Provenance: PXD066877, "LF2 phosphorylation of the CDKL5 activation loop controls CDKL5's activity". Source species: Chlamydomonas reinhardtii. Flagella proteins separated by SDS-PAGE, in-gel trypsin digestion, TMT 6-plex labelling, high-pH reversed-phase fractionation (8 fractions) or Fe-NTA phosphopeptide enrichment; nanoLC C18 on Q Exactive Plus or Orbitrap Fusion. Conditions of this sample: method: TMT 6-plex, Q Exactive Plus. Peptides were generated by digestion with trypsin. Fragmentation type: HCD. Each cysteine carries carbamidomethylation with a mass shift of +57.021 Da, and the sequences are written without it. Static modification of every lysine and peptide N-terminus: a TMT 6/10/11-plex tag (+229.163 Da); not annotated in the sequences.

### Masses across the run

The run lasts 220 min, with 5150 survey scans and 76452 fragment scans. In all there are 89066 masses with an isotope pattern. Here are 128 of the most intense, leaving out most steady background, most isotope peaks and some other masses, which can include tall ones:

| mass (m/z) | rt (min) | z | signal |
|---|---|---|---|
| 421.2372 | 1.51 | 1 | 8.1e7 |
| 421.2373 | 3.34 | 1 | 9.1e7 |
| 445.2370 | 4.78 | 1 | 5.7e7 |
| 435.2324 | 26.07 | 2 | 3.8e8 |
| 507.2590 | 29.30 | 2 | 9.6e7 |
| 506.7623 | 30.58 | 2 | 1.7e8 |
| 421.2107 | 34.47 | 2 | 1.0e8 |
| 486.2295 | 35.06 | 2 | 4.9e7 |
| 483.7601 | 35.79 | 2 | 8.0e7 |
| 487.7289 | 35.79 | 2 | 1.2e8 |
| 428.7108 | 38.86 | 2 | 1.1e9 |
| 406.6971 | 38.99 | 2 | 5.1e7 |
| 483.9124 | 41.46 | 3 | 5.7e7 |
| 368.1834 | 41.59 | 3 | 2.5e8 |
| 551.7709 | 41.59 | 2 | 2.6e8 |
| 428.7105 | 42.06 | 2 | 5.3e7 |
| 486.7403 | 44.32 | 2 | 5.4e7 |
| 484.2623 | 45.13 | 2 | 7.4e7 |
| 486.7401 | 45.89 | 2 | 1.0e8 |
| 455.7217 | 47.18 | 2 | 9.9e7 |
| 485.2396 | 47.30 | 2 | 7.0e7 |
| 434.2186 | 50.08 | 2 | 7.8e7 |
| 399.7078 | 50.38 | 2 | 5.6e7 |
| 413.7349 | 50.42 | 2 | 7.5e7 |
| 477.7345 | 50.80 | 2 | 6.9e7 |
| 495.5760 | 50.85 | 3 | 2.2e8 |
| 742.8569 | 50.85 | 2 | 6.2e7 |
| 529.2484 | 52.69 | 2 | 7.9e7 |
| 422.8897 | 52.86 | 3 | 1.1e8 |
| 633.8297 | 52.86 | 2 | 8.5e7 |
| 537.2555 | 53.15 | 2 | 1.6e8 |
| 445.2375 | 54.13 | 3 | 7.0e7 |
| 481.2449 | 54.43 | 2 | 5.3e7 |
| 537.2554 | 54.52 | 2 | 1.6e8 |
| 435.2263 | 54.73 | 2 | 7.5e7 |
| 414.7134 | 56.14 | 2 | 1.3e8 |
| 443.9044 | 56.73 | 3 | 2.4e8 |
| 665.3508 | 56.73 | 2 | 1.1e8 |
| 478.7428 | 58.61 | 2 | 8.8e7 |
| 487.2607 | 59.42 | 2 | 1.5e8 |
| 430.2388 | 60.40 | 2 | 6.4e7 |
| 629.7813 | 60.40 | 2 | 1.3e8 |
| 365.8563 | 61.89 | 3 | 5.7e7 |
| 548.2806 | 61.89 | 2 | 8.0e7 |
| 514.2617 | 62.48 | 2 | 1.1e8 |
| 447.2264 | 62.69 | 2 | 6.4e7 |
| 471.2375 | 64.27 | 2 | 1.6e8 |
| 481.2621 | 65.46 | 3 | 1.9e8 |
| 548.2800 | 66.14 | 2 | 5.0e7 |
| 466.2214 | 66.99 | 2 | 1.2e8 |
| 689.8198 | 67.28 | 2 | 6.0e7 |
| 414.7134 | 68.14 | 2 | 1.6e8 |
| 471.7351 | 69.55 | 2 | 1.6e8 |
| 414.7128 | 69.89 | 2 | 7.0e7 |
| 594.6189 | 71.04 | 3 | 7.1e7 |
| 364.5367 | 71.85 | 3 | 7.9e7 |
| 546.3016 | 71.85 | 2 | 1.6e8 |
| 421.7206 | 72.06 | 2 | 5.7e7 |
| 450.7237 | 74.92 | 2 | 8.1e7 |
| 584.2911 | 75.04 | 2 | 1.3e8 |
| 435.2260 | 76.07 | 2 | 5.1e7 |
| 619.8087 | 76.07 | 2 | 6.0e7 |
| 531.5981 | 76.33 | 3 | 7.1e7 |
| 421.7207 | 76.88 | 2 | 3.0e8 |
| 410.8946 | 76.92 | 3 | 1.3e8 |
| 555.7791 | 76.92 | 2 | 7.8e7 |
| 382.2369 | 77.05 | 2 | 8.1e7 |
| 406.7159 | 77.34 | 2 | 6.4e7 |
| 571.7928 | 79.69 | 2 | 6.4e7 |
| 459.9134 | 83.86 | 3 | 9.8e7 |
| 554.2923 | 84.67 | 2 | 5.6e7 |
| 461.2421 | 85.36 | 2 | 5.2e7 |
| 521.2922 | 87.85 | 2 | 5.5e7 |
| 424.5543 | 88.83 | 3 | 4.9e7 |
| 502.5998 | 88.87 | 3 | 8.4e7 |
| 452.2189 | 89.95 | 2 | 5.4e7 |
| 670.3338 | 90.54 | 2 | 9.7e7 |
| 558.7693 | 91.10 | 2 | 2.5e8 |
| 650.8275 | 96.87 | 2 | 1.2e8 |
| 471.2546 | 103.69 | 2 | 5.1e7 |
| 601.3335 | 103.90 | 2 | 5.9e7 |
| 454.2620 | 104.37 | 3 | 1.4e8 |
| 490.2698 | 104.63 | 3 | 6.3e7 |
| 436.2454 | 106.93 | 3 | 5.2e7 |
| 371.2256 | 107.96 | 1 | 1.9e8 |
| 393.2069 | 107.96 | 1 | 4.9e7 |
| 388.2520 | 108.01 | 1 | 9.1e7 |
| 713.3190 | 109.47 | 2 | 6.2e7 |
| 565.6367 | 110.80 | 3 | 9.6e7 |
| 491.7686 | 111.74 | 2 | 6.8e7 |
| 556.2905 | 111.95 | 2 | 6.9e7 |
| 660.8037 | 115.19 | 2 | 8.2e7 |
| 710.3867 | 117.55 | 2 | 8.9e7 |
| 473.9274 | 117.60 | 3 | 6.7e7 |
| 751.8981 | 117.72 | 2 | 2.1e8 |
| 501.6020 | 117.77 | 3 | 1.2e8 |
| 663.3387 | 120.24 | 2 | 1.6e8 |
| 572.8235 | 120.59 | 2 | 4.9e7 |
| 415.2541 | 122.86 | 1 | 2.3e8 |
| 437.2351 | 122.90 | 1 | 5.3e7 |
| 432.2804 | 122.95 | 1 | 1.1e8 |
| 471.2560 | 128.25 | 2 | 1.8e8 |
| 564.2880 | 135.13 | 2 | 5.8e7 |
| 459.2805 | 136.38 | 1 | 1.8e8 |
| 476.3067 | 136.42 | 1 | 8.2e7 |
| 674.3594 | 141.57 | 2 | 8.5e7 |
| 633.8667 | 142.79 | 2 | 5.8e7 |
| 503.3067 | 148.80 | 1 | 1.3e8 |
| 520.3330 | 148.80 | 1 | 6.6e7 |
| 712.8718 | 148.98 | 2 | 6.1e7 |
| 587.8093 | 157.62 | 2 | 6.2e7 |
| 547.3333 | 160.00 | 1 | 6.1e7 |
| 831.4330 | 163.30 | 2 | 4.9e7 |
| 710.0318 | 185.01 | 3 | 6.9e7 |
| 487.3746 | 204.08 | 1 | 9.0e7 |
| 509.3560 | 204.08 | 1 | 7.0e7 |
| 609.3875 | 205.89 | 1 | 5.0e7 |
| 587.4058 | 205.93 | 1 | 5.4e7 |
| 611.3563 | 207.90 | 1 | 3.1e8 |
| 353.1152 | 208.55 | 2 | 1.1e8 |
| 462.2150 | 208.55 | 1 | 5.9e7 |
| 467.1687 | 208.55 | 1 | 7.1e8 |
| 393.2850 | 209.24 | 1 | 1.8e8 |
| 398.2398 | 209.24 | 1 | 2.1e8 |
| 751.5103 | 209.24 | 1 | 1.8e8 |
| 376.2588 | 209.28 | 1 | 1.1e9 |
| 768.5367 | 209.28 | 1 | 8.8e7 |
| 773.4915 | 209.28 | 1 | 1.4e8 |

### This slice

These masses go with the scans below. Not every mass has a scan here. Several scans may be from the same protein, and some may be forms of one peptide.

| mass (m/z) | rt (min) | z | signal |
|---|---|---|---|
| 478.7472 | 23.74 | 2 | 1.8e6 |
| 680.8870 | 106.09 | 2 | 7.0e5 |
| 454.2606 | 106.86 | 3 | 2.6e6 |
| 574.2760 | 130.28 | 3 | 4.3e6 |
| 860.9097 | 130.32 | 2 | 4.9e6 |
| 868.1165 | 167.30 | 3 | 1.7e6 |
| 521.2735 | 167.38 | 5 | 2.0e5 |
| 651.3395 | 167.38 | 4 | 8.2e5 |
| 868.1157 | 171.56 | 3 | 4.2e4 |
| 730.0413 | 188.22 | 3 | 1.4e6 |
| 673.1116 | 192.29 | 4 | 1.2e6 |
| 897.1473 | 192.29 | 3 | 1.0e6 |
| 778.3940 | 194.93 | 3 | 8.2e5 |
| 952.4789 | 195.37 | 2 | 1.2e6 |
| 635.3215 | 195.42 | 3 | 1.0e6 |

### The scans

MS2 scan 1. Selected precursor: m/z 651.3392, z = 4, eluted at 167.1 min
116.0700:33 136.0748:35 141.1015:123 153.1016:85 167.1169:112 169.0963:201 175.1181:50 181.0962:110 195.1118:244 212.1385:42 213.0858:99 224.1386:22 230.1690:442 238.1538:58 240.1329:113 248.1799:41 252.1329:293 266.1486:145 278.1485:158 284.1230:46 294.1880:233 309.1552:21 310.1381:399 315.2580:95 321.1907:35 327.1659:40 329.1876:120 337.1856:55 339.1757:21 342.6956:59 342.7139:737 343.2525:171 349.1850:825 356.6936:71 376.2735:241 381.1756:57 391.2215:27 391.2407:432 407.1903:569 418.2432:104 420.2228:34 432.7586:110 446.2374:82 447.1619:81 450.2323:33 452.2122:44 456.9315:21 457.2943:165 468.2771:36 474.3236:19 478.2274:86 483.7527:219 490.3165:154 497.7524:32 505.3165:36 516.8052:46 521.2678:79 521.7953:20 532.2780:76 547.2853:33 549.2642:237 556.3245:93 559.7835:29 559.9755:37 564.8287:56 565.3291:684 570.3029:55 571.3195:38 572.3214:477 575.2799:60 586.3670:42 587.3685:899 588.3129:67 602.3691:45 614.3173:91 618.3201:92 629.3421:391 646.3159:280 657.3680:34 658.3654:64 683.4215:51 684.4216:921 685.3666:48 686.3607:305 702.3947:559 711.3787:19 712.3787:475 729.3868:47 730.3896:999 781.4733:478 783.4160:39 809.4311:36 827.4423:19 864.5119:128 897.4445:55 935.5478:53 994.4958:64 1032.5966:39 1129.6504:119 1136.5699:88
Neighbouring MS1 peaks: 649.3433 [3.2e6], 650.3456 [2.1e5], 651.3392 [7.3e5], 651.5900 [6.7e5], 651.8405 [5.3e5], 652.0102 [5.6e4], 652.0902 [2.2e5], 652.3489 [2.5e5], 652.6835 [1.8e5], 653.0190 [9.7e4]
Explained peaks:
141.10: internal-PA-CO
167.12: internal-PP-CO
169.10: internal-PA
195.11: internal-PP
213.09: internal-PD
230.17: cleaved tag
240.13: internal-PAA
266.15: internal-APP
284.12: internal-DPA
294.19: y3++
309.16: internal-PPN
310.14: internal-PPD
315.26: a1
337.19: internal-PAAP
342.71: y4++
343.25: b1
376.27: y1
381.18: internal-PDPA
391.24: y5++
407.19: internal-PPPD
432.76: y6-H3PO4++
447.16: internal-PPAT[Phospho]
452.21: internal-PDPAA
457.29: b2
468.28: y7-H3PO4++
478.23: internal-PPDPA
490.32: y2
516.81: y8-H3PO4++
549.26: internal-PPDPAA
565.33: y9-H3PO4++
572.32: b3
575.28: internal-PPPDPA
587.37: y3
614.32: y9++
629.34: b4
684.42: y4
702.39: a5
712.38: b5-H2O
730.39: b5
781.47: y5
809.43: b6-H2O
827.44: b6
864.51: y6-H3PO4
935.55: y7-H3PO4
1032.60: y8-H3PO4
1129.65: y9-H3PO4
1136.57: b9
Likeliest peptide: LNDGTPPPDPAAPPAT[Phospho]PPPNK
Probability: 0.99

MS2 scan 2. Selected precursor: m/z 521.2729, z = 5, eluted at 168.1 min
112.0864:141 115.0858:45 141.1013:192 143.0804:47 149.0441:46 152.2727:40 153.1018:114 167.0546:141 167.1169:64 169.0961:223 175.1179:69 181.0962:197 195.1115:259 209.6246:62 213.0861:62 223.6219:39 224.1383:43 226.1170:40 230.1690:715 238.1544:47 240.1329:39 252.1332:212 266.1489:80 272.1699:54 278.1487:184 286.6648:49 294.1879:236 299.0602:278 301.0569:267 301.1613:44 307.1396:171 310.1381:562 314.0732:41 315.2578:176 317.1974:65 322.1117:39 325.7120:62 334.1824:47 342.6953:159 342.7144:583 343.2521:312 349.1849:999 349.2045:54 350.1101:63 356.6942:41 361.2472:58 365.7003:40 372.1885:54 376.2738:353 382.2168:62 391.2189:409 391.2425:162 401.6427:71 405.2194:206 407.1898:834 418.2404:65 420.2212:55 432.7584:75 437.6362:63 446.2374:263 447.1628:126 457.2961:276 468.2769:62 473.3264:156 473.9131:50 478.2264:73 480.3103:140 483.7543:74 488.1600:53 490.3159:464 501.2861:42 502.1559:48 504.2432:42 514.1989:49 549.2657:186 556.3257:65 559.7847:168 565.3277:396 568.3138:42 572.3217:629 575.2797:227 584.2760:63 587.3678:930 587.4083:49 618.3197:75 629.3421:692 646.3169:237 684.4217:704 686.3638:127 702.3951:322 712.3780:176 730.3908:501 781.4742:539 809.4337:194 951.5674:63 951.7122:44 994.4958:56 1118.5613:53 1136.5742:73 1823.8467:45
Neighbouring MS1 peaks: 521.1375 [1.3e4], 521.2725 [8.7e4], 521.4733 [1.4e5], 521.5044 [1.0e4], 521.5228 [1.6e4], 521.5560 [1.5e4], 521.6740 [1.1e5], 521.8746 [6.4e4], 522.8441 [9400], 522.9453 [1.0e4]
The same neutral mass as scan 1, at another charge. The peaks in common include scan 1's y1, y2, y3, y3++, y4, y4++, y5 and y5++.
Explained peaks:
115.09: internal-AA-CO
141.10: internal-PA-CO
143.08: internal-AA
167.12: internal-PP-CO
169.10: internal-PA
195.11: internal-PP
213.09: internal-PD
230.17: cleaved tag
240.13: internal-PAA
266.15: internal-APP
294.19: y3++
310.14: internal-PPD
315.26: a1
342.71: y4++
343.25: b1
350.11: internal-PAT[Phospho]
376.27: y1
391.24: y5++
407.19: internal-PPPD
432.76: y6-H3PO4++
447.16: internal-PPAT[Phospho]
457.30: b2
468.28: y7-H3PO4++
478.23: internal-PPDPA
490.32: y2
504.24: internal-PPPDP
549.27: internal-PPDPAA
565.33: y9-H3PO4++
572.32: b3
575.28: internal-PPPDPA
587.37: y3
629.34: b4
684.42: y4
702.40: a5
712.38: b5-H2O
730.39: b5
781.47: y5
809.43: b6-H2O
1118.56: b9-H2O
1136.57: b9
Likeliest peptide: LNDGTPPPDPAAPPAT[Phospho]PPPNK
Probability: 0.99

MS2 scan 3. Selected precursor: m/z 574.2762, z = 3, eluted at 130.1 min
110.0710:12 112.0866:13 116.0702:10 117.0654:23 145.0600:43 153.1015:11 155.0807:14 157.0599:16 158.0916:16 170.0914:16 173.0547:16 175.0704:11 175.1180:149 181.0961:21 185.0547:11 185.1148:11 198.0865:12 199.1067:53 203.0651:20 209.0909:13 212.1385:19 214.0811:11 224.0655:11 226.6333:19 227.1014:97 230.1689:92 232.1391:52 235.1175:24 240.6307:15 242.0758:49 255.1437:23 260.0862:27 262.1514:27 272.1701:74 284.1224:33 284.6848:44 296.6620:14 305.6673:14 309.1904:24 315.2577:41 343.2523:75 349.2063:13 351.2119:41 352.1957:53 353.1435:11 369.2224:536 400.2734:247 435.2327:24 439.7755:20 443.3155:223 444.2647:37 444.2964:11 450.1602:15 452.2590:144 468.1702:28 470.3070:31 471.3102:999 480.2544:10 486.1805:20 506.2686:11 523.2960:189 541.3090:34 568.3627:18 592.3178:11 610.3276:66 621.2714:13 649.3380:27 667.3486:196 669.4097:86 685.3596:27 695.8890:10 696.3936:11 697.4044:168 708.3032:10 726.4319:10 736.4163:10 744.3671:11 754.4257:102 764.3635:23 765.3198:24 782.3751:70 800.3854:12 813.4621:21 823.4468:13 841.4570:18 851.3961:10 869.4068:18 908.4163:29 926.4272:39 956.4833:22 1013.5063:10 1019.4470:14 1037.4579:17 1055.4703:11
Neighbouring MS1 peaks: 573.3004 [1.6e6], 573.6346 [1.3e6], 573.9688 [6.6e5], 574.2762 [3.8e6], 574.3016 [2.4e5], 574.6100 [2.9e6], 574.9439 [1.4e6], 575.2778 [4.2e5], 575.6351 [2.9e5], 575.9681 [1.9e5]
Explained peaks:
112.09: R-NH3 immonium
117.07: internal-GS-CO
145.06: internal-GS
158.09: y1-NH3
173.05: internal-DG
175.07: internal-SD-CO
175.12: y1
185.05: internal-SD-H2O
185.11: y3++
199.11: internal-PE-CO
203.07: internal-SD
209.09: internal-PE-H2O
226.63: y4-H3PO4++
227.10: internal-PE
230.17: cleaved tag
242.08: internal-GSD-H2O
255.14: y2-NH3
260.09: internal-GSD
262.15: y5-H3PO4++
272.17: y2
284.12: internal-PEG
305.67: y6-H3PO4++
315.26: a1
343.25: b1
351.21: y3-H2O
352.20: y3-NH3
369.22: y3
400.27: b2
443.32: a3
452.26: y4-H3PO4
471.31: b3
486.18: internal-PEGSD
523.30: y5-H3PO4
568.36: b4
610.33: y6-H3PO4
621.27: y5
667.35: y7-H3PO4
669.41: a5
697.40: b5
708.30: y6
726.43: a6
736.42: b6-H2O
754.43: b6
765.32: y7
782.38: y8-H3PO4
813.46: a7
823.45: b7-H2O
841.46: b7
869.41: y9-H3PO4
926.43: y10-H3PO4
956.48: b8
1013.51: b9
1055.47: y11-H3PO4
Likeliest peptide: LGAPEGSDGSAT[Phospho]PPR
Probability: 0.99

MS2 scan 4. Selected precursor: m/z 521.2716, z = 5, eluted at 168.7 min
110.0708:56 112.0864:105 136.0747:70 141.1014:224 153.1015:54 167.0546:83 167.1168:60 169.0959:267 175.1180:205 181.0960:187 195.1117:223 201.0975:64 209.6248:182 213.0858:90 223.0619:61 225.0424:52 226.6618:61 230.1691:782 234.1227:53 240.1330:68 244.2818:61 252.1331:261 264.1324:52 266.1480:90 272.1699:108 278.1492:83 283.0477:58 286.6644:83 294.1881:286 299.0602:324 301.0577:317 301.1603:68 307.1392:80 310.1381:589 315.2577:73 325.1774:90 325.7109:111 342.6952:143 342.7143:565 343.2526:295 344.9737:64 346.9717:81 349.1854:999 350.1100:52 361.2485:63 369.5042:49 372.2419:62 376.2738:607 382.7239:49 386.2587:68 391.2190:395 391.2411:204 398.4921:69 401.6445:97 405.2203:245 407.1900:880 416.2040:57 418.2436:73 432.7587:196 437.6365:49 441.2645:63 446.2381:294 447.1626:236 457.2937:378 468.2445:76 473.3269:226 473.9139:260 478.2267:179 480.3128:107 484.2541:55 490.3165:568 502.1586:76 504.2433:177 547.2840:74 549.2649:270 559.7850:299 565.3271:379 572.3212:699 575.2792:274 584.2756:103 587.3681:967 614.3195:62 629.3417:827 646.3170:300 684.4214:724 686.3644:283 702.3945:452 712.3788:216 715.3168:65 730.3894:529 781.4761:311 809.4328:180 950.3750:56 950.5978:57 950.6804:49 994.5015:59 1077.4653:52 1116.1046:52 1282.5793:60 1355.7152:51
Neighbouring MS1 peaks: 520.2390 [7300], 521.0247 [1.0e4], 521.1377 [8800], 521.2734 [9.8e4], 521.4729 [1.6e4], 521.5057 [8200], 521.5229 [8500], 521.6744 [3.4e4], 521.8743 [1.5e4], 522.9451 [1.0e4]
The same neutral mass as scan 1, at another charge, but 2 min later. Recurring here: scan 1's y2, y3, y3++, y4, y4++, y5, y5++ and y9++.
Explained peaks:
230.17: cleaved tag
240.13: internal-PAA
266.15: internal-APP
294.19: y3++
310.14: internal-PPD
315.26: a1
342.71: y4++
343.25: b1
350.11: internal-PAT[Phospho]
376.27: y1
382.72: y5-NH3++
391.24: y5++
407.19: internal-PPPD
432.76: y6-H3PO4++
447.16: internal-PPAT[Phospho]
457.29: b2
478.23: internal-PPDPA
490.32: y2
504.24: internal-PPPDP
549.26: internal-PPDPAA
565.33: y9-H3PO4++
572.32: b3
575.28: internal-PPPDPA
587.37: y3
614.32: y9++
629.34: b4
684.42: y4
702.39: a5
712.38: b5-H2O
730.39: b5
781.48: y5
809.43: b6-H2O
Likeliest peptide: LNDGTPPPDPAAPPAT[Phospho]PPPNK
Probability: 0.95

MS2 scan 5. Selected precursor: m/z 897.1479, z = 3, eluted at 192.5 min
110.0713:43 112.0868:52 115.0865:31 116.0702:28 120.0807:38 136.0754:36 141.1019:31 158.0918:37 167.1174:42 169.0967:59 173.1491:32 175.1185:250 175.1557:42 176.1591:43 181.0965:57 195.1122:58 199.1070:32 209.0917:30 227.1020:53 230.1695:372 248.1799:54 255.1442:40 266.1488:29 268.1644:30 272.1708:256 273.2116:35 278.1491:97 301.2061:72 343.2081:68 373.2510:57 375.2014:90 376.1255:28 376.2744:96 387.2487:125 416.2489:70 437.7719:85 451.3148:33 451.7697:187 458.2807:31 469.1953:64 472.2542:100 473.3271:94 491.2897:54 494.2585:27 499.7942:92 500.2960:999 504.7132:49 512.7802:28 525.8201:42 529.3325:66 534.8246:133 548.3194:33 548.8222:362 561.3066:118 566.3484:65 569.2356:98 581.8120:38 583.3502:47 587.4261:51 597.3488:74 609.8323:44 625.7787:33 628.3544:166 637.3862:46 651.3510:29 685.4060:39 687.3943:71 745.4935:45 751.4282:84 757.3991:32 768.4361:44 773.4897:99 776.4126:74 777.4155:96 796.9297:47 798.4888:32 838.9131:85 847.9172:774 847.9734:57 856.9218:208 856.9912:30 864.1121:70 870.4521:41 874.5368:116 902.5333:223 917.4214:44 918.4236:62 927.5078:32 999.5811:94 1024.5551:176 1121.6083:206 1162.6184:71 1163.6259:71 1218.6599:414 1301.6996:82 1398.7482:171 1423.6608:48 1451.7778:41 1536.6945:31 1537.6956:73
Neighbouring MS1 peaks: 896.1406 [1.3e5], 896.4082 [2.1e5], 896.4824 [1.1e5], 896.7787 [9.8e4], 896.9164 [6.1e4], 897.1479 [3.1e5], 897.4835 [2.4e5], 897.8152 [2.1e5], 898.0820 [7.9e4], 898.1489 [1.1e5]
Explained peaks:
112.09: R-NH3 immonium
141.10: internal-PA-CO
158.09: y1-NH3
167.12: internal-PP-CO
169.10: internal-PA
175.12: y1
195.11: internal-PP
199.11: internal-EP-CO
209.09: internal-EP-H2O
227.10: internal-EP
230.17: cleaved tag
266.15: internal-PPA
268.16: internal-PAV
376.13: internal-PPT[Phospho]
387.25: b3++
451.77: b4++
491.29: b5-H2O++
494.26: internal-PPAVE
500.30: b5++
512.78: y9++
548.82: b6++
561.31: y10++
587.43: b1
597.35: b7++
609.83: y11++
628.35: y5
651.35: y12-H3PO4++
687.39: b9-H3PO4++
745.49: a3
757.40: y6
773.49: b3
796.93: y15-H3PO4++
874.54: a4
902.53: b4
927.51: y8
999.58: b5
1024.56: y9
1121.61: y10
1218.66: y11
1301.70: y12-H3PO4
1398.75: y13-H3PO4
Likeliest peptide: KGEEPPPPT[Phospho]PPPAVEPLGWR
Probability: 0.99

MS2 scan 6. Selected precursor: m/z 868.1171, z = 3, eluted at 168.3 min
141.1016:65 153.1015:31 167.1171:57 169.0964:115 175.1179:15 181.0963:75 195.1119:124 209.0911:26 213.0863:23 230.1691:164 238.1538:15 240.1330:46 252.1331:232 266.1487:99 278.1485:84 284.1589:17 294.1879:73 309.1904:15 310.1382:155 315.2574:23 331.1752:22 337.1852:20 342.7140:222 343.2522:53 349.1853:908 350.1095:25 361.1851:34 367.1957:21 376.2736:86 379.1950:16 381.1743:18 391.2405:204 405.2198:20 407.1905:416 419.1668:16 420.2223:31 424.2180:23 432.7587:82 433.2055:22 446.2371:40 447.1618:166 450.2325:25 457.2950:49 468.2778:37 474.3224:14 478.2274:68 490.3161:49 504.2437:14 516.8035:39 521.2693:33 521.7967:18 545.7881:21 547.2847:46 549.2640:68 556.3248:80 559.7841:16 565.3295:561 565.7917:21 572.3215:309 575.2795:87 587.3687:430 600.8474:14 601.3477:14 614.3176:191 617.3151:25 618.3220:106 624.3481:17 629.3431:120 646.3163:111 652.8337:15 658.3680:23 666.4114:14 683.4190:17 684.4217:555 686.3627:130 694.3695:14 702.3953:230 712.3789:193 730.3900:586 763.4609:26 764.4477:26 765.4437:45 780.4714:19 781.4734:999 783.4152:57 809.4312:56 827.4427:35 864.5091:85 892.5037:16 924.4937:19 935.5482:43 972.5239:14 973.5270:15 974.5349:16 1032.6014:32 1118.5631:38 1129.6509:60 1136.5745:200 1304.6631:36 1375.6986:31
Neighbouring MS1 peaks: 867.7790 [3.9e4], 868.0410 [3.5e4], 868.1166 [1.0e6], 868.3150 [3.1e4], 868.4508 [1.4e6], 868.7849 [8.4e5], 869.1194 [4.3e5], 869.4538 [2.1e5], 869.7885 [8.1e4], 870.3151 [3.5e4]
The same neutral mass as scan 2, at another charge and at about the same time. Shared peaks include that scan's y1, y2, y3, y3++, y4, y4++, y5 and y5++.
Explained peaks:
141.10: internal-PA-CO
167.12: internal-PP-CO
169.10: internal-PA
195.11: internal-PP
213.09: internal-PD
230.17: cleaved tag
240.13: internal-PAA
266.15: internal-APP
294.19: y3++
310.14: internal-PPD
315.26: a1
337.19: internal-PAAP
342.71: y4++
343.25: b1
350.11: internal-PAT[Phospho]
376.27: y1
381.17: internal-PDPA
391.24: y5++
407.19: internal-PPPD
432.76: y6-H3PO4++
447.16: internal-PPAT[Phospho]
457.30: b2
468.28: y7-H3PO4++
478.23: internal-PPDPA
490.32: y2
504.24: internal-PPPDP
516.80: y8-H3PO4++
549.26: internal-PPDPAA
565.33: y9-H3PO4++
565.79: y8++
572.32: b3
575.28: internal-PPPDPA
587.37: y3
600.85: y10-H3PO4++
601.35: a4
614.32: y9++
629.34: b4
666.41: y4-H2O
684.42: y4
702.40: a5
712.38: b5-H2O
730.39: b5
764.45: y5-NH3
781.47: y5
809.43: b6-H2O
827.44: b6
864.51: y6-H3PO4
924.49: b7
935.55: y7-H3PO4
1032.60: y8-H3PO4
1118.56: b9-H2O
1129.65: y9-H3PO4
1136.57: b9
1304.66: b11
1375.70: b12
Likeliest peptide: LNDGTPPPDPAAPPAT[Phospho]PPPNK
Probability: 0.99

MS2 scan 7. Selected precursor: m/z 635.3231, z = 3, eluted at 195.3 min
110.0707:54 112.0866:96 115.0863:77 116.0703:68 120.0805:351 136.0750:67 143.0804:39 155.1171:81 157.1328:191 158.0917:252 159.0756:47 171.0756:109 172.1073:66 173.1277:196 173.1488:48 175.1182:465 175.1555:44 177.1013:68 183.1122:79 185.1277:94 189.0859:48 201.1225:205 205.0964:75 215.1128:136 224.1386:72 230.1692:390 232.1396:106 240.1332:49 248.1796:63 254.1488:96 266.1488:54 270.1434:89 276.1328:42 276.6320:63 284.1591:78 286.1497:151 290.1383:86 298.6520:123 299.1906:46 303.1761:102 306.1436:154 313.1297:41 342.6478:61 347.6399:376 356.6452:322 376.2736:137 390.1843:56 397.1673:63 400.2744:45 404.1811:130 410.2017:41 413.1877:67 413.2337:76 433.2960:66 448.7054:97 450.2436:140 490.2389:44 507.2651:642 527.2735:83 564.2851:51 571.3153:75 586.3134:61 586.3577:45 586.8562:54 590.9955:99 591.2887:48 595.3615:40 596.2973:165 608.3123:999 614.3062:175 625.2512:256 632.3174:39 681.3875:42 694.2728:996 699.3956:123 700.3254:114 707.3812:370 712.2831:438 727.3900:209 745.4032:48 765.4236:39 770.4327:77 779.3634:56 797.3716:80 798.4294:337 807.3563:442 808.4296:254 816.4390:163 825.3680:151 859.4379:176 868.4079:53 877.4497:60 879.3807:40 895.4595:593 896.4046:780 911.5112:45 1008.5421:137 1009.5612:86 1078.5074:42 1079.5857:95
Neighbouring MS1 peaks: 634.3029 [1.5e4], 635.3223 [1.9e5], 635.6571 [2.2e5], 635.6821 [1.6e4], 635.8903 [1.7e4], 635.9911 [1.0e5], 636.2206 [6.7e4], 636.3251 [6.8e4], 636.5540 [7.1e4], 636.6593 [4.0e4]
Explained peaks:
112.09: R-NH3 immonium
120.08: F immonium
157.13: internal-LA-CO
158.09: y1-NH3
159.08: internal-TG
171.08: internal-ST-H2O
173.13: internal-SL-CO
175.12: y1
177.10: internal-GF-CO
183.11: internal-SL-H2O
185.13: internal-LA
189.09: internal-ST
201.12: internal-SL
205.10: internal-GF
215.11: y2-NH3
230.17: cleaved tag
232.14: y2
276.13: internal-GFA
286.15: y3-NH3
303.18: y3
306.14: internal-TGF
397.17: b1
413.23: b2-H3PO4
450.24: y4
490.24: y5-NH3
507.27: y5
527.27: b3-H3PO4
591.29: y6-NH3
608.31: y6
614.31: b4-H3PO4
625.25: b3
694.27: b4-H2O
707.38: y7
712.28: b4
727.39: b5-H3PO4
797.37: a5
798.43: b6-H3PO4
807.36: b5-H2O
808.43: y8
825.37: b5
868.41: a6
877.45: y9-H2O
879.38: b6-NH3
895.46: y9
896.40: b6
911.51: b7-H3PO4
1008.54: y10
1078.51: b8-H2O
1079.59: y11
Likeliest peptide: S[Phospho]NNSLAISTVTGFAGR
Probability: 0.99

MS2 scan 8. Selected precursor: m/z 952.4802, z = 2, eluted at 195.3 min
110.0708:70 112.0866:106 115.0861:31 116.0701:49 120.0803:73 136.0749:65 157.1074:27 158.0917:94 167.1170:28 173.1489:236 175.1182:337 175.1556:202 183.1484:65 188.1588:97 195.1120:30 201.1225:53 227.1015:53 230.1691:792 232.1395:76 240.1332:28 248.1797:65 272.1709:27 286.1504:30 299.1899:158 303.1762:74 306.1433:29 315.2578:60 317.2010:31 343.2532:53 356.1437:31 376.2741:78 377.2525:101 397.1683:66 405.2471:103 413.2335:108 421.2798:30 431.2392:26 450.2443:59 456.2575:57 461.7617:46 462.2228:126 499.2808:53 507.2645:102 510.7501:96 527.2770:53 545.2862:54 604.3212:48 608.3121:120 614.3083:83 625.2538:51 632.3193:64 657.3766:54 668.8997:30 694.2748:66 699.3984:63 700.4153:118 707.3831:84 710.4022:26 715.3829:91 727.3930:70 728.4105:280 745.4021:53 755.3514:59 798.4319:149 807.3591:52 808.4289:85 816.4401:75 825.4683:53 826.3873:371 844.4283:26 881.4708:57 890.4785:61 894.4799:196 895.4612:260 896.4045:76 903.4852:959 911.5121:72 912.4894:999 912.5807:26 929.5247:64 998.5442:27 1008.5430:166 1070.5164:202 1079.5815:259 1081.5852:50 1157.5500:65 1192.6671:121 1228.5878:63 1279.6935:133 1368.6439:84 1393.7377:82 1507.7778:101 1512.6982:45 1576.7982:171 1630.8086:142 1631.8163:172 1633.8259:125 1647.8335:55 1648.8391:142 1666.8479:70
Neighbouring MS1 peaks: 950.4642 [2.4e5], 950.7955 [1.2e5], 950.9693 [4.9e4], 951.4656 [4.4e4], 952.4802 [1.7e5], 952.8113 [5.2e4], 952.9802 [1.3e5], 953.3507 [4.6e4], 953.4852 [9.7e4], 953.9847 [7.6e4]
Same neutral mass as scan 7, at another charge and at about the same time. Shared peaks include scan 7's y4, y5, y6, y7, y8, y9, y10 and y11.
Explained peaks:
112.09: R-NH3 immonium
120.08: F immonium
157.11: y1-H2O
158.09: y1-NH3
175.12: y1
230.17: cleaved tag
232.14: y2
286.15: y3-NH3
303.18: y3
306.14: internal-TGF
397.17: b1
413.23: b2-H3PO4
450.24: y4
507.26: y5
527.28: b3-H3PO4
608.31: y6
614.31: b4-H3PO4
625.25: b3
694.27: b4-H2O
707.38: y7
727.39: b5-H3PO4
798.43: b6-H3PO4
807.36: b5-H2O
808.43: y8
895.46: y9
896.40: b6
903.49: precursor-H3PO4++
911.51: b7-H3PO4
998.54: b8-H3PO4
1008.54: y10
1079.58: y11
1192.67: y12
1279.69: y13
1393.74: y14
1507.78: y15
Likeliest peptide: S[Phospho]NNSLAISTVTGFAGR
Probability: 0.99

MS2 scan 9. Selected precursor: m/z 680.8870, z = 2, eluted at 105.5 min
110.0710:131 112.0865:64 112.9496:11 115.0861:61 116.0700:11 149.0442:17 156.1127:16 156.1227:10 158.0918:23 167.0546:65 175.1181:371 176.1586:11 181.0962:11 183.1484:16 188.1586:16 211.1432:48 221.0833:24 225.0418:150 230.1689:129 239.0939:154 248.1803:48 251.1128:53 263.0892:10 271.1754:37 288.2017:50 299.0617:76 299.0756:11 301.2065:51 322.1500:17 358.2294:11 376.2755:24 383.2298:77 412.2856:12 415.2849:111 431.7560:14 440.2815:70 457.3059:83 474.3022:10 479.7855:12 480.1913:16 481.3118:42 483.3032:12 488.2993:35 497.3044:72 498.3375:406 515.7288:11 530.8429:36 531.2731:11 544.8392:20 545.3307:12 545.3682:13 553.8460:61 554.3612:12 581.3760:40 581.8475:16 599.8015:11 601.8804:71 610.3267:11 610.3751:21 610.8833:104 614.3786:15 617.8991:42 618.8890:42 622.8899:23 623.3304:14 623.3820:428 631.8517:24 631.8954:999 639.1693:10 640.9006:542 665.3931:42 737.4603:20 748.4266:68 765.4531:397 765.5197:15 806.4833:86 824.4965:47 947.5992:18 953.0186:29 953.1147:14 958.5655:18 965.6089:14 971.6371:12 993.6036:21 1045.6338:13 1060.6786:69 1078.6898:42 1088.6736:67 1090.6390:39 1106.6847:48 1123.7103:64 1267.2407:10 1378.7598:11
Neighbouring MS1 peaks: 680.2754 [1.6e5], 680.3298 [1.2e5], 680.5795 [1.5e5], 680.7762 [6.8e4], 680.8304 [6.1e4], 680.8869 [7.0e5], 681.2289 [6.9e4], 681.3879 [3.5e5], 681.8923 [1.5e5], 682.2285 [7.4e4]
Explained peaks:
112.09: R-NH3 immonium
158.09: y1-NH3
175.12: y1
183.15: internal-PL-CO
211.14: internal-PL
230.17: cleaved tag
271.18: y2-NH3
288.20: y2
301.21: b1
383.23: b5-H3PO4++
431.76: b6-H3PO4++
440.28: b2-NH3
457.31: b2
481.31: y4-NH3
488.30: b7-H3PO4++
498.34: y4
544.84: b8-H3PO4++
554.36: b3
581.38: y5-H3PO4
631.90: precursor-H3PO4++
665.39: b4-NH3
765.45: b5-H3PO4
806.48: y7-H3PO4
1088.67: b8-H3PO4
Likeliest peptide: ARPQT[Phospho]PLIR
Probability: 0.99

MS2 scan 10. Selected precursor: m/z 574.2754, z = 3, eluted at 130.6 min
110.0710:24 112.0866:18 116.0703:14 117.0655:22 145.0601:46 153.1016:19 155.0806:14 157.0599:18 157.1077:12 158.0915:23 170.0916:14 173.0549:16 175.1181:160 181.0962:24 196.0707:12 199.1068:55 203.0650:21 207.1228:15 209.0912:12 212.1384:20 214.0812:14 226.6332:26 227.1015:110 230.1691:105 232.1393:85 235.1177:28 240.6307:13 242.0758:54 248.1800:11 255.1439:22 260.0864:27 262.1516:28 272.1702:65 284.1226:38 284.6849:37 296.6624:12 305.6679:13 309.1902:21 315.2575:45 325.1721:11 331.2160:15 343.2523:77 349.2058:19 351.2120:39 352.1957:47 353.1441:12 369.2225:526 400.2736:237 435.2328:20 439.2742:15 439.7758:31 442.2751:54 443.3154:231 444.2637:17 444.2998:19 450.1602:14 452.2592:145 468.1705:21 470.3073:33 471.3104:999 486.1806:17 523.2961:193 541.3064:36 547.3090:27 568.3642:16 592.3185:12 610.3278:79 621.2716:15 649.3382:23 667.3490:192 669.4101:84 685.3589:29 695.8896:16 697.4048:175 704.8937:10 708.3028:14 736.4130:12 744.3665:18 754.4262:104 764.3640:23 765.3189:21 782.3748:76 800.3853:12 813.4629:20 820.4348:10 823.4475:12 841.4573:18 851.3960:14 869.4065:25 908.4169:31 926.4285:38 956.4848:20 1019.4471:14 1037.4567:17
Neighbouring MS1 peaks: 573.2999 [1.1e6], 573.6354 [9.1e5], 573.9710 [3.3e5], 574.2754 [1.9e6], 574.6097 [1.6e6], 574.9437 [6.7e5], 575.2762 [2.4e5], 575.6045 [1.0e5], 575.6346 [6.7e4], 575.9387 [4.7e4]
The same precursor as scan 3. Recurring here: that scan's b7, b8, y1, y2, y3, y5, y6 and y7.
Explained peaks:
112.09: R-NH3 immonium
117.07: internal-GS-CO
145.06: internal-GS
157.11: y1-H2O
158.09: y1-NH3
173.05: internal-DG
175.12: y1
199.11: internal-PE-CO
203.07: internal-SD
209.09: internal-PE-H2O
226.63: y4-H3PO4++
227.10: internal-PE
230.17: cleaved tag
242.08: internal-GSD-H2O
255.14: y2-NH3
260.09: internal-GSD
262.15: y5-H3PO4++
272.17: y2
284.12: internal-PEG
305.67: y6-H3PO4++
315.26: a1
343.25: b1
351.21: y3-H2O
352.20: y3-NH3
369.22: y3
400.27: b2
443.32: a3
452.26: y4-H3PO4
471.31: b3
486.18: internal-PEGSD
523.30: y5-H3PO4
568.36: b4
610.33: y6-H3PO4
621.27: y5
667.35: y7-H3PO4
669.41: a5
697.40: b5
708.30: y6
736.41: b6-H2O
754.43: b6
765.32: y7
782.37: y8-H3PO4
813.46: a7
823.45: b7-H2O
841.46: b7
869.41: y9-H3PO4
926.43: y10-H3PO4
956.48: b8
Likeliest peptide: LGAPEGSDGSAT[Phospho]PPR
Probability: 0.99

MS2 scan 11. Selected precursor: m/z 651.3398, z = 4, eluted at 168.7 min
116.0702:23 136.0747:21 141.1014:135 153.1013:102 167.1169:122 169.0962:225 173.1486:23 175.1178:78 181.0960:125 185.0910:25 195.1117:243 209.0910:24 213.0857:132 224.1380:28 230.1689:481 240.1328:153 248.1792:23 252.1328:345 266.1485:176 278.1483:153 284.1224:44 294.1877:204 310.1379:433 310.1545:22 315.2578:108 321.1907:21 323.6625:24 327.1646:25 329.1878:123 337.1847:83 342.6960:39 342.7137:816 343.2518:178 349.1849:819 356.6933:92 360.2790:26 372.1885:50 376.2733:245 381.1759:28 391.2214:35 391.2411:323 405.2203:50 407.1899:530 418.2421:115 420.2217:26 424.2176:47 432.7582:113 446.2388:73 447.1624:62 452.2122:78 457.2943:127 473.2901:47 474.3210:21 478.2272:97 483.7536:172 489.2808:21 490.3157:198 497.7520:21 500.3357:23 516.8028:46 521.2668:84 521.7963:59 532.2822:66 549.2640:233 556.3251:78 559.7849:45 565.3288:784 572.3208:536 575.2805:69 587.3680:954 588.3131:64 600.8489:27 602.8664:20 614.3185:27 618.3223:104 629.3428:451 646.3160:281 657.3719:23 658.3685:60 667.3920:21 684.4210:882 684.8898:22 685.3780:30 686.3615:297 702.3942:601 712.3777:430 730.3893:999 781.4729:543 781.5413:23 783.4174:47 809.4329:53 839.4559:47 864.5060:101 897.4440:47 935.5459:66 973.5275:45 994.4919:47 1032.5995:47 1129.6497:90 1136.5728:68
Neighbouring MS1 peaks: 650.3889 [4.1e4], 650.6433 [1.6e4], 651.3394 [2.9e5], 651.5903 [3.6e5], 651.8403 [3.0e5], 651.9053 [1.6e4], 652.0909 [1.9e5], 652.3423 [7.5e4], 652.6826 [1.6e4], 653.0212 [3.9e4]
Same neutral mass as scan 6, in a different charge state and at about the same time. Recurring here: that scan's y2, y3, y3++, y4, y4++, y5, y5++ and y9++.
Explained peaks:
141.10: internal-PA-CO
167.12: internal-PP-CO
169.10: internal-PA
185.09: internal-PD-CO
195.11: internal-PP
213.09: internal-PD
230.17: cleaved tag
240.13: internal-PAA
266.15: internal-APP
284.12: internal-DPA
294.19: y3++
310.14: internal-PPD
315.26: a1
337.18: internal-PAAP
342.71: y4++
343.25: b1
376.27: y1
381.18: internal-PDPA
391.24: y5++
407.19: internal-PPPD
432.76: y6-H3PO4++
447.16: internal-PPAT[Phospho]
452.21: internal-PDPAA
457.29: b2
473.29: y2-NH3
478.23: internal-PPDPA
490.32: y2
516.80: y8-H3PO4++
549.26: internal-PPDPAA
565.33: y9-H3PO4++
572.32: b3
575.28: internal-PPPDPA
587.37: y3
600.85: y10-H3PO4++
614.32: y9++
629.34: b4
667.39: y4-NH3
684.42: y4
684.89: y12-H3PO4++
702.39: a5
712.38: b5-H2O
730.39: b5
781.47: y5
809.43: b6-H2O
839.46: y15-H3PO4++
864.51: y6-H3PO4
935.55: y7-H3PO4
1032.60: y8-H3PO4
1129.65: y9-H3PO4
1136.57: b9
Likeliest peptide: LNDGTPPPDPAAPPAT[Phospho]PPPNK
Probability: 0.99

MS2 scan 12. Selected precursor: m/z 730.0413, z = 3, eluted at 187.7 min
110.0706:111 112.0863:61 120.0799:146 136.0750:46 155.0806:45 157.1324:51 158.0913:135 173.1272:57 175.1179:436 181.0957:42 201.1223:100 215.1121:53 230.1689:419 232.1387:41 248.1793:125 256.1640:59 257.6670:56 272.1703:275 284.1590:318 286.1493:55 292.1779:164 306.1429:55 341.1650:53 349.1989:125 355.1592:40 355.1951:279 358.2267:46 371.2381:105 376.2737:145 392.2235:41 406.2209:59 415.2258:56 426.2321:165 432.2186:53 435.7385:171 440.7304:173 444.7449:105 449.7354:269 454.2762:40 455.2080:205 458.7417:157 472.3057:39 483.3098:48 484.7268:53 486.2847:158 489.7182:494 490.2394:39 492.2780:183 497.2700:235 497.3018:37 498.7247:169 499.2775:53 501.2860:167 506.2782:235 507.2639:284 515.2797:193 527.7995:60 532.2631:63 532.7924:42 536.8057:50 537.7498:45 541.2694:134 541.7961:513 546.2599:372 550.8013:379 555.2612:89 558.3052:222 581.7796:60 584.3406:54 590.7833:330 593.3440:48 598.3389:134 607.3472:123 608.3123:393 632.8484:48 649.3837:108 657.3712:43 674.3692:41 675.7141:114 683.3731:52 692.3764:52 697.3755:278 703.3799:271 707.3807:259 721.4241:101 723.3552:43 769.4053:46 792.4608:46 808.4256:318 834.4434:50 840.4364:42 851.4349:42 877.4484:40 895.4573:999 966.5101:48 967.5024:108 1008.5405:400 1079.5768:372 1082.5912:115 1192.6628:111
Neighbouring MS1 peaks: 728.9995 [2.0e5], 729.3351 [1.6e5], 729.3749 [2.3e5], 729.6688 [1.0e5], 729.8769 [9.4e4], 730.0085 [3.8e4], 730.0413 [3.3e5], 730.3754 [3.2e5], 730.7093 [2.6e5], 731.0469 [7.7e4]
Against scan 7, the neutral mass is about 284.15 Da heavier. Shared peaks include that scan's y2, y5, y6, y7, y8, y9, y10 and y11.
Explained peaks:
112.09: R-NH3 immonium
120.08: F immonium
158.09: y1-NH3
173.13: internal-SL-CO
175.12: y1
201.12: internal-SL
215.11: y2-NH3
230.17: cleaved tag
232.14: y2
257.67: b2++
286.15: y3-NH3
292.18: b3-H3PO4++
306.14: internal-TGF
341.17: b3++
349.20: b4-H3PO4++
358.23: b1
406.22: b5-H3PO4++
449.74: b6-H3PO4++
455.21: b5++
489.72: b6-H2O++
490.24: y5-NH3
497.30: b2-NH3
498.72: b6++
506.28: b7-H3PO4++
507.26: y5
541.80: b8-H3PO4++
546.26: b7-H2O++
555.26: b7++
581.78: b8-H2O++
590.78: b8++
598.34: b9-H3PO4++
608.31: y6
692.38: b11-H3PO4++
697.38: y14++
707.38: y7
808.43: y8
877.45: y9-H2O
895.46: y9
1008.54: y10
1079.58: y11
1082.59: b8-H3PO4
1192.66: y12
Likeliest peptide: QRS[Phospho]NNSLAISTVTGFAGR
Probability: 0.99

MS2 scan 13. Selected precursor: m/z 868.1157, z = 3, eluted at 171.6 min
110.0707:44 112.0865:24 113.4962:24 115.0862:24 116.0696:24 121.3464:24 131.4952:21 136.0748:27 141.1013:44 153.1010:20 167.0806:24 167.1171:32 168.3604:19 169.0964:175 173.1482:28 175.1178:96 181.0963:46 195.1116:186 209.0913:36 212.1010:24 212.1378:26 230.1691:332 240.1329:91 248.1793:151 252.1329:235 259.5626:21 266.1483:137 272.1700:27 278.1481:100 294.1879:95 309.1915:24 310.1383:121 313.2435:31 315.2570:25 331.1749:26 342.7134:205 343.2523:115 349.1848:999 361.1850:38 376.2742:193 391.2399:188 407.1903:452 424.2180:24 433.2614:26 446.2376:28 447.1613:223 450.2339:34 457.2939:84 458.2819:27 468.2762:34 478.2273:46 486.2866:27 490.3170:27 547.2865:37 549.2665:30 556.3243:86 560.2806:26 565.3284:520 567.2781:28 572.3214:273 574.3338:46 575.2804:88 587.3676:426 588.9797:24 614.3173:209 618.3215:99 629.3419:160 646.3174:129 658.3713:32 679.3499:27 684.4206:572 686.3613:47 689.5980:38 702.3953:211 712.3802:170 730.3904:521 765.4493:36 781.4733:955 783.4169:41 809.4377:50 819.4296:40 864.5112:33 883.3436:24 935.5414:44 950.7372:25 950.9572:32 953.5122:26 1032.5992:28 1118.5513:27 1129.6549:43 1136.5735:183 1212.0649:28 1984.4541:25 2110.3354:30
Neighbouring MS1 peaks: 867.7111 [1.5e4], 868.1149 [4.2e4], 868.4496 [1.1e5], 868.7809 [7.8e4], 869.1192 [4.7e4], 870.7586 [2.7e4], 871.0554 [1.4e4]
The same neutral mass as scan 1, in a different charge state, but 4 min later. Shared peaks include scan 1's y2, y3, y3++, y4, y4++, y5, y5++ and y9++.
Explained peaks:
141.10: internal-PA-CO
167.12: internal-PP-CO
169.10: internal-PA
195.11: internal-PP
212.10: internal-PN
230.17: cleaved tag
240.13: internal-PAA
266.15: internal-APP
294.19: y3++
310.14: internal-PPD
315.26: a1
342.71: y4++
343.25: b1
376.27: y1
391.24: y5++
407.19: internal-PPPD
447.16: internal-PPAT[Phospho]
457.29: b2
468.28: y7-H3PO4++
478.23: internal-PPDPA
490.32: y2
549.27: internal-PPDPAA
565.33: y9-H3PO4++
572.32: b3
575.28: internal-PPPDPA
587.37: y3
614.32: y9++
629.34: b4
684.42: y4
702.40: a5
712.38: b5-H2O
730.39: b5
781.47: y5
809.44: b6-H2O
864.51: y6-H3PO4
935.54: y7-H3PO4
1032.60: y8-H3PO4
1129.65: y9-H3PO4
1136.57: b9
Likeliest peptide: LNDGTPPPDPAAPPAT[Phospho]PPPNK
Probability: 0.99

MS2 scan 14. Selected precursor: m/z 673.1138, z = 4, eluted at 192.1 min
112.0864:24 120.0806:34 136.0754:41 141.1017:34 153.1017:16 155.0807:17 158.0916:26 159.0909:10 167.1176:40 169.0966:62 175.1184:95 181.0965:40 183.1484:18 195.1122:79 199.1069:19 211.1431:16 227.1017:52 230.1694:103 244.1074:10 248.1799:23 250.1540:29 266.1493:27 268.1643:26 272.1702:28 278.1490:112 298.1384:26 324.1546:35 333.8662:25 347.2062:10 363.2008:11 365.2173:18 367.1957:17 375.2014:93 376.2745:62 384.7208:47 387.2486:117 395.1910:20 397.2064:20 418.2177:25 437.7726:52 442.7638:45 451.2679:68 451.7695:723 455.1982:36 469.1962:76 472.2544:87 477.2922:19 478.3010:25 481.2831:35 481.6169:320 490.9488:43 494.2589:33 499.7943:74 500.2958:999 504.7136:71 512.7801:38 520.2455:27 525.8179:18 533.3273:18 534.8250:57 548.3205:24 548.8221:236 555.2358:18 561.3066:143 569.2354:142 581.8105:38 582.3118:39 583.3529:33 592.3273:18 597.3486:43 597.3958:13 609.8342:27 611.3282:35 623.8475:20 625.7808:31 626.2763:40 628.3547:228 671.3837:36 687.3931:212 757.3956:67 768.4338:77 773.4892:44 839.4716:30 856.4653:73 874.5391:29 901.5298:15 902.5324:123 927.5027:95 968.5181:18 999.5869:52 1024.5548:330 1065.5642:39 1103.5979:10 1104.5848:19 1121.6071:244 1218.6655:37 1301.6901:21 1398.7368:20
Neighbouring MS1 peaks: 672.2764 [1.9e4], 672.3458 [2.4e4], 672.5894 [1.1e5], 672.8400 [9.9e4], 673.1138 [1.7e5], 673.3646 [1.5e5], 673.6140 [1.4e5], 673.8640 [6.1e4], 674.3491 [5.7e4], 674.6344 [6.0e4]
The same neutral mass as scan 5, in a different charge state and at about the same time. Recurring here: that scan's y6, y8, y9, y9++, y10, y10++, y11 and y11++.
Explained peaks:
112.09: R-NH3 immonium
141.10: internal-PA-CO
158.09: y1-NH3
159.09: W immonium
167.12: internal-PP-CO
169.10: internal-PA
175.12: y1
183.15: internal-PL-CO
195.11: internal-PP
199.11: internal-EP-CO
211.14: internal-PL
227.10: internal-EP
230.17: cleaved tag
244.11: internal-GW
266.15: internal-PPA
268.16: internal-PAV
324.15: internal-EPP
363.20: internal-PPPA
365.22: internal-PPAV
387.25: b3++
397.21: internal-PAVE
418.22: y3
442.76: b4-H2O++
451.77: b4++
494.26: internal-PPAVE
500.30: b5++
512.78: y9++
548.82: b6++
561.31: y10++
597.35: b7++
609.83: y11++
611.33: y5-NH3
628.35: y5
687.39: b9-H3PO4++
757.40: y6
773.49: b3
856.47: y7
874.54: a4
902.53: b4
927.50: y8
999.59: b5
1024.55: y9
1103.60: y10-H2O
1104.58: y10-NH3
1121.61: y10
1218.67: y11
1301.69: y12-H3PO4
1398.74: y13-H3PO4
Likeliest peptide: KGEEPPPPT[Phospho]PPPAVEPLGWR
Probability: 0.90

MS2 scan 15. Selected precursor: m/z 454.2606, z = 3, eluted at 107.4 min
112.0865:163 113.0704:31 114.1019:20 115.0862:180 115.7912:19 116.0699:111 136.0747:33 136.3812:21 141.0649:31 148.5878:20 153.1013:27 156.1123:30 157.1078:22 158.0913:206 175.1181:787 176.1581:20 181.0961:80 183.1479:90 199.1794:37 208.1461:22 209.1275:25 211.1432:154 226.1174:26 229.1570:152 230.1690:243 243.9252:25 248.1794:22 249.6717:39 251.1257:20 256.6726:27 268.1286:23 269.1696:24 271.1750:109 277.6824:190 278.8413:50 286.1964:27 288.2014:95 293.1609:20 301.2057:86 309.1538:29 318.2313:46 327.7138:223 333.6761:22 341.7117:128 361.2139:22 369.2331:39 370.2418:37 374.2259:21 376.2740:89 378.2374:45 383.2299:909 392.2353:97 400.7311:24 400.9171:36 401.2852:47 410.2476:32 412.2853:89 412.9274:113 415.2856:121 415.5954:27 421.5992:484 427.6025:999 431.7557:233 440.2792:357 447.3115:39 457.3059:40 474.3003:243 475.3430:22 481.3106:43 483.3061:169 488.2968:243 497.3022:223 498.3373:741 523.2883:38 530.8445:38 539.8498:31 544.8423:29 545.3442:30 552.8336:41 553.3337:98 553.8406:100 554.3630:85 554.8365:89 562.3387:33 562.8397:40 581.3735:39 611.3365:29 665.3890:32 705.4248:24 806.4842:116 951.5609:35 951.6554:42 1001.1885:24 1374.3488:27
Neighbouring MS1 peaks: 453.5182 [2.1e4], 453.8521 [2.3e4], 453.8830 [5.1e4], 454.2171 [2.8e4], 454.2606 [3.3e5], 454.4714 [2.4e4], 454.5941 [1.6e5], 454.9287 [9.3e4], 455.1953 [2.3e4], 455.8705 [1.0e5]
Same neutral mass as scan 9, at another charge, but 2 min later. Shared peaks include that scan's b1, b2, b3, y1, y2 and y4.
Explained peaks:
112.09: R-NH3 immonium
157.11: y1-H2O
158.09: y1-NH3
175.12: y1
183.15: internal-PL-CO
211.14: internal-PL
226.12: internal-PQ
229.16: b2++
230.17: cleaved tag
249.67: y4++
269.17: b3-NH3++
271.18: y2-NH3
277.68: b3++
288.20: y2
301.21: b1
341.71: b4++
383.23: b5-H3PO4++
401.29: y3
421.60: precursor-H3PO4+++
431.76: b6-H3PO4++
440.28: b2-NH3
457.31: b2
481.31: y4-NH3
488.30: b7-H3PO4++
498.34: y4
544.84: b8-H3PO4++
545.34: b8-H3PO4++ isotope
554.36: b3
581.37: y5-H3PO4
665.39: b4-NH3
806.48: y7-H3PO4
Likeliest peptide: ARPQT[Phospho]PLIR
Probability: 0.99

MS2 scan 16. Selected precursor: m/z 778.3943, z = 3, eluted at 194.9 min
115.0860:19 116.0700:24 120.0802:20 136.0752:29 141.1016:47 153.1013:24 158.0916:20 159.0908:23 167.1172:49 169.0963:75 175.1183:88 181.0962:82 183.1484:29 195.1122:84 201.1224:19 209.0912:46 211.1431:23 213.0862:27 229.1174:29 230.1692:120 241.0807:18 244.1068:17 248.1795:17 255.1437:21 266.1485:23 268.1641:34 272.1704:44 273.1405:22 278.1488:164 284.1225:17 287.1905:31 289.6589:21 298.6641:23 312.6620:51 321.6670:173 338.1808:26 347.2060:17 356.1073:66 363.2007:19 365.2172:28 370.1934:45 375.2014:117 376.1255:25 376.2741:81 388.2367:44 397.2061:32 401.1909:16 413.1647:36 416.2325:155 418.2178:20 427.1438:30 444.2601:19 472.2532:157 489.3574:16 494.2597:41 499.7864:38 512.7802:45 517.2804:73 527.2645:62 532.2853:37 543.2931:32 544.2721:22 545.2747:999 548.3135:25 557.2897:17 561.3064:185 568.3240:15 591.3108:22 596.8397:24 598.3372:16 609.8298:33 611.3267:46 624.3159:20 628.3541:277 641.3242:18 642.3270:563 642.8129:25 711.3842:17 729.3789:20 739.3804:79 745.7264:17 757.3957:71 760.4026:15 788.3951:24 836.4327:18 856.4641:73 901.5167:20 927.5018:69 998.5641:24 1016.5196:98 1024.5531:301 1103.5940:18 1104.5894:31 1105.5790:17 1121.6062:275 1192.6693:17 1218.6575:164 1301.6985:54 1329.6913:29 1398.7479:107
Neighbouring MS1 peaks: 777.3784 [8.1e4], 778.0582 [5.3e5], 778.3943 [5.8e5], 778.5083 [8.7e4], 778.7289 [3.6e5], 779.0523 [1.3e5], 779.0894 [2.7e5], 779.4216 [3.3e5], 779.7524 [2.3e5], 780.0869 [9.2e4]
Explained peaks:
141.10: internal-PA-CO
158.09: y1-NH3
159.09: W immonium
167.12: internal-PP-CO
169.10: internal-PA
175.12: y1
183.15: internal-PL-CO
195.11: internal-PP
201.12: internal-VE-CO
211.14: internal-PL
229.12: internal-VE
230.17: cleaved tag
244.11: internal-GW
266.15: internal-PPA
268.16: internal-PAV
287.19: b1
363.20: internal-PPPA
365.22: internal-PPAV
370.19: y6-H2O++
376.13: internal-PPT[Phospho]
388.24: a2
397.21: internal-PAVE
401.19: y3-NH3
416.23: b2
418.22: y3
494.26: internal-PPAVE
512.78: y9++
517.28: a3
527.26: b3-H2O
545.27: b3
561.31: y10++
591.31: internal-PPPAVE
609.83: y11++
611.33: y5-NH3
624.32: b4-H2O
628.35: y5
642.33: b4
711.38: a5
739.38: b5
757.40: y6
836.43: b6
856.46: y7
927.50: y8
1016.52: b8-H3PO4
1024.55: y9
1103.59: y10-H2O
1104.59: y10-NH3
1121.61: y10
1218.66: y11
1301.70: y12-H3PO4
1398.75: y13-H3PO4
Likeliest peptide: GEEPPPPT[Phospho]PPPAVEPLGWR with an M+1 precursor
Probability: 0.99

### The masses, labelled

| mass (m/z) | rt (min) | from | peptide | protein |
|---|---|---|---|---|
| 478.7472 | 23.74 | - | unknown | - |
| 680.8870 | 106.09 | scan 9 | ARPQT[Phospho]PLIR | Uncharacterized protein (A0A2K3E6E5) |
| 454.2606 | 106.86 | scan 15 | ARPQT[Phospho]PLIR | Uncharacterized protein (A0A2K3E6E5) |
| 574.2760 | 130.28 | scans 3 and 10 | LGAPEGSDGSAT[Phospho]PPR | Uncharacterized protein (A0A2K3E6E5) |
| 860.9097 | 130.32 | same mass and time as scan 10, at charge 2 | LGAPEGSDGSAT[Phospho]PPR | Uncharacterized protein (A0A2K3E6E5) |
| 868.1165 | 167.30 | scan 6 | LNDGTPPPDPAAPPAT[Phospho]PPPNK | Uncharacterized protein (A0A2K3E6E5) |
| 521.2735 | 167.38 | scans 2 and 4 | LNDGTPPPDPAAPPAT[Phospho]PPPNK | Uncharacterized protein (A0A2K3E6E5) |
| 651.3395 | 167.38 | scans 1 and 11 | LNDGTPPPDPAAPPAT[Phospho]PPPNK | Uncharacterized protein (A0A2K3E6E5) |
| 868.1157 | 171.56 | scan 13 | LNDGTPPPDPAAPPAT[Phospho]PPPNK | Uncharacterized protein (A0A2K3E6E5) |
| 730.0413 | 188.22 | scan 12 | QRS[Phospho]NNSLAISTVTGFAGR | Uncharacterized protein (A0A2K3E6E5) |
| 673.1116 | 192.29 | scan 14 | KGEEPPPPT[Phospho]PPPAVEPLGWR | Uncharacterized protein (A0A2K3E6E5) |
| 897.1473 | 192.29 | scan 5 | KGEEPPPPT[Phospho]PPPAVEPLGWR | Uncharacterized protein (A0A2K3E6E5) |
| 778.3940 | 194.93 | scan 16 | GEEPPPPT[Phospho]PPPAVEPLGWR with an M+1 precursor | Uncharacterized protein (A0A2K3E6E5) |
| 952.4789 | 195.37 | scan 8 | S[Phospho]NNSLAISTVTGFAGR | Uncharacterized protein (A0A2K3E6E5) |
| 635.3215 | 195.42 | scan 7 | S[Phospho]NNSLAISTVTGFAGR | Uncharacterized protein (A0A2K3E6E5) |

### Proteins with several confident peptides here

- Scans 1, 2, 3, 4, 5, 6, 7, 8, 9, 10, 11, 12, 13, 14, 15 and 16: 7 peptides of Uncharacterized protein (CHLRE_01g025400v5, A0A2K3E6E5). These scans cover residues 1595-1612, 2209-2228, 2578-2586, 2761-2781 and 3203-3217 of its 4929 residues.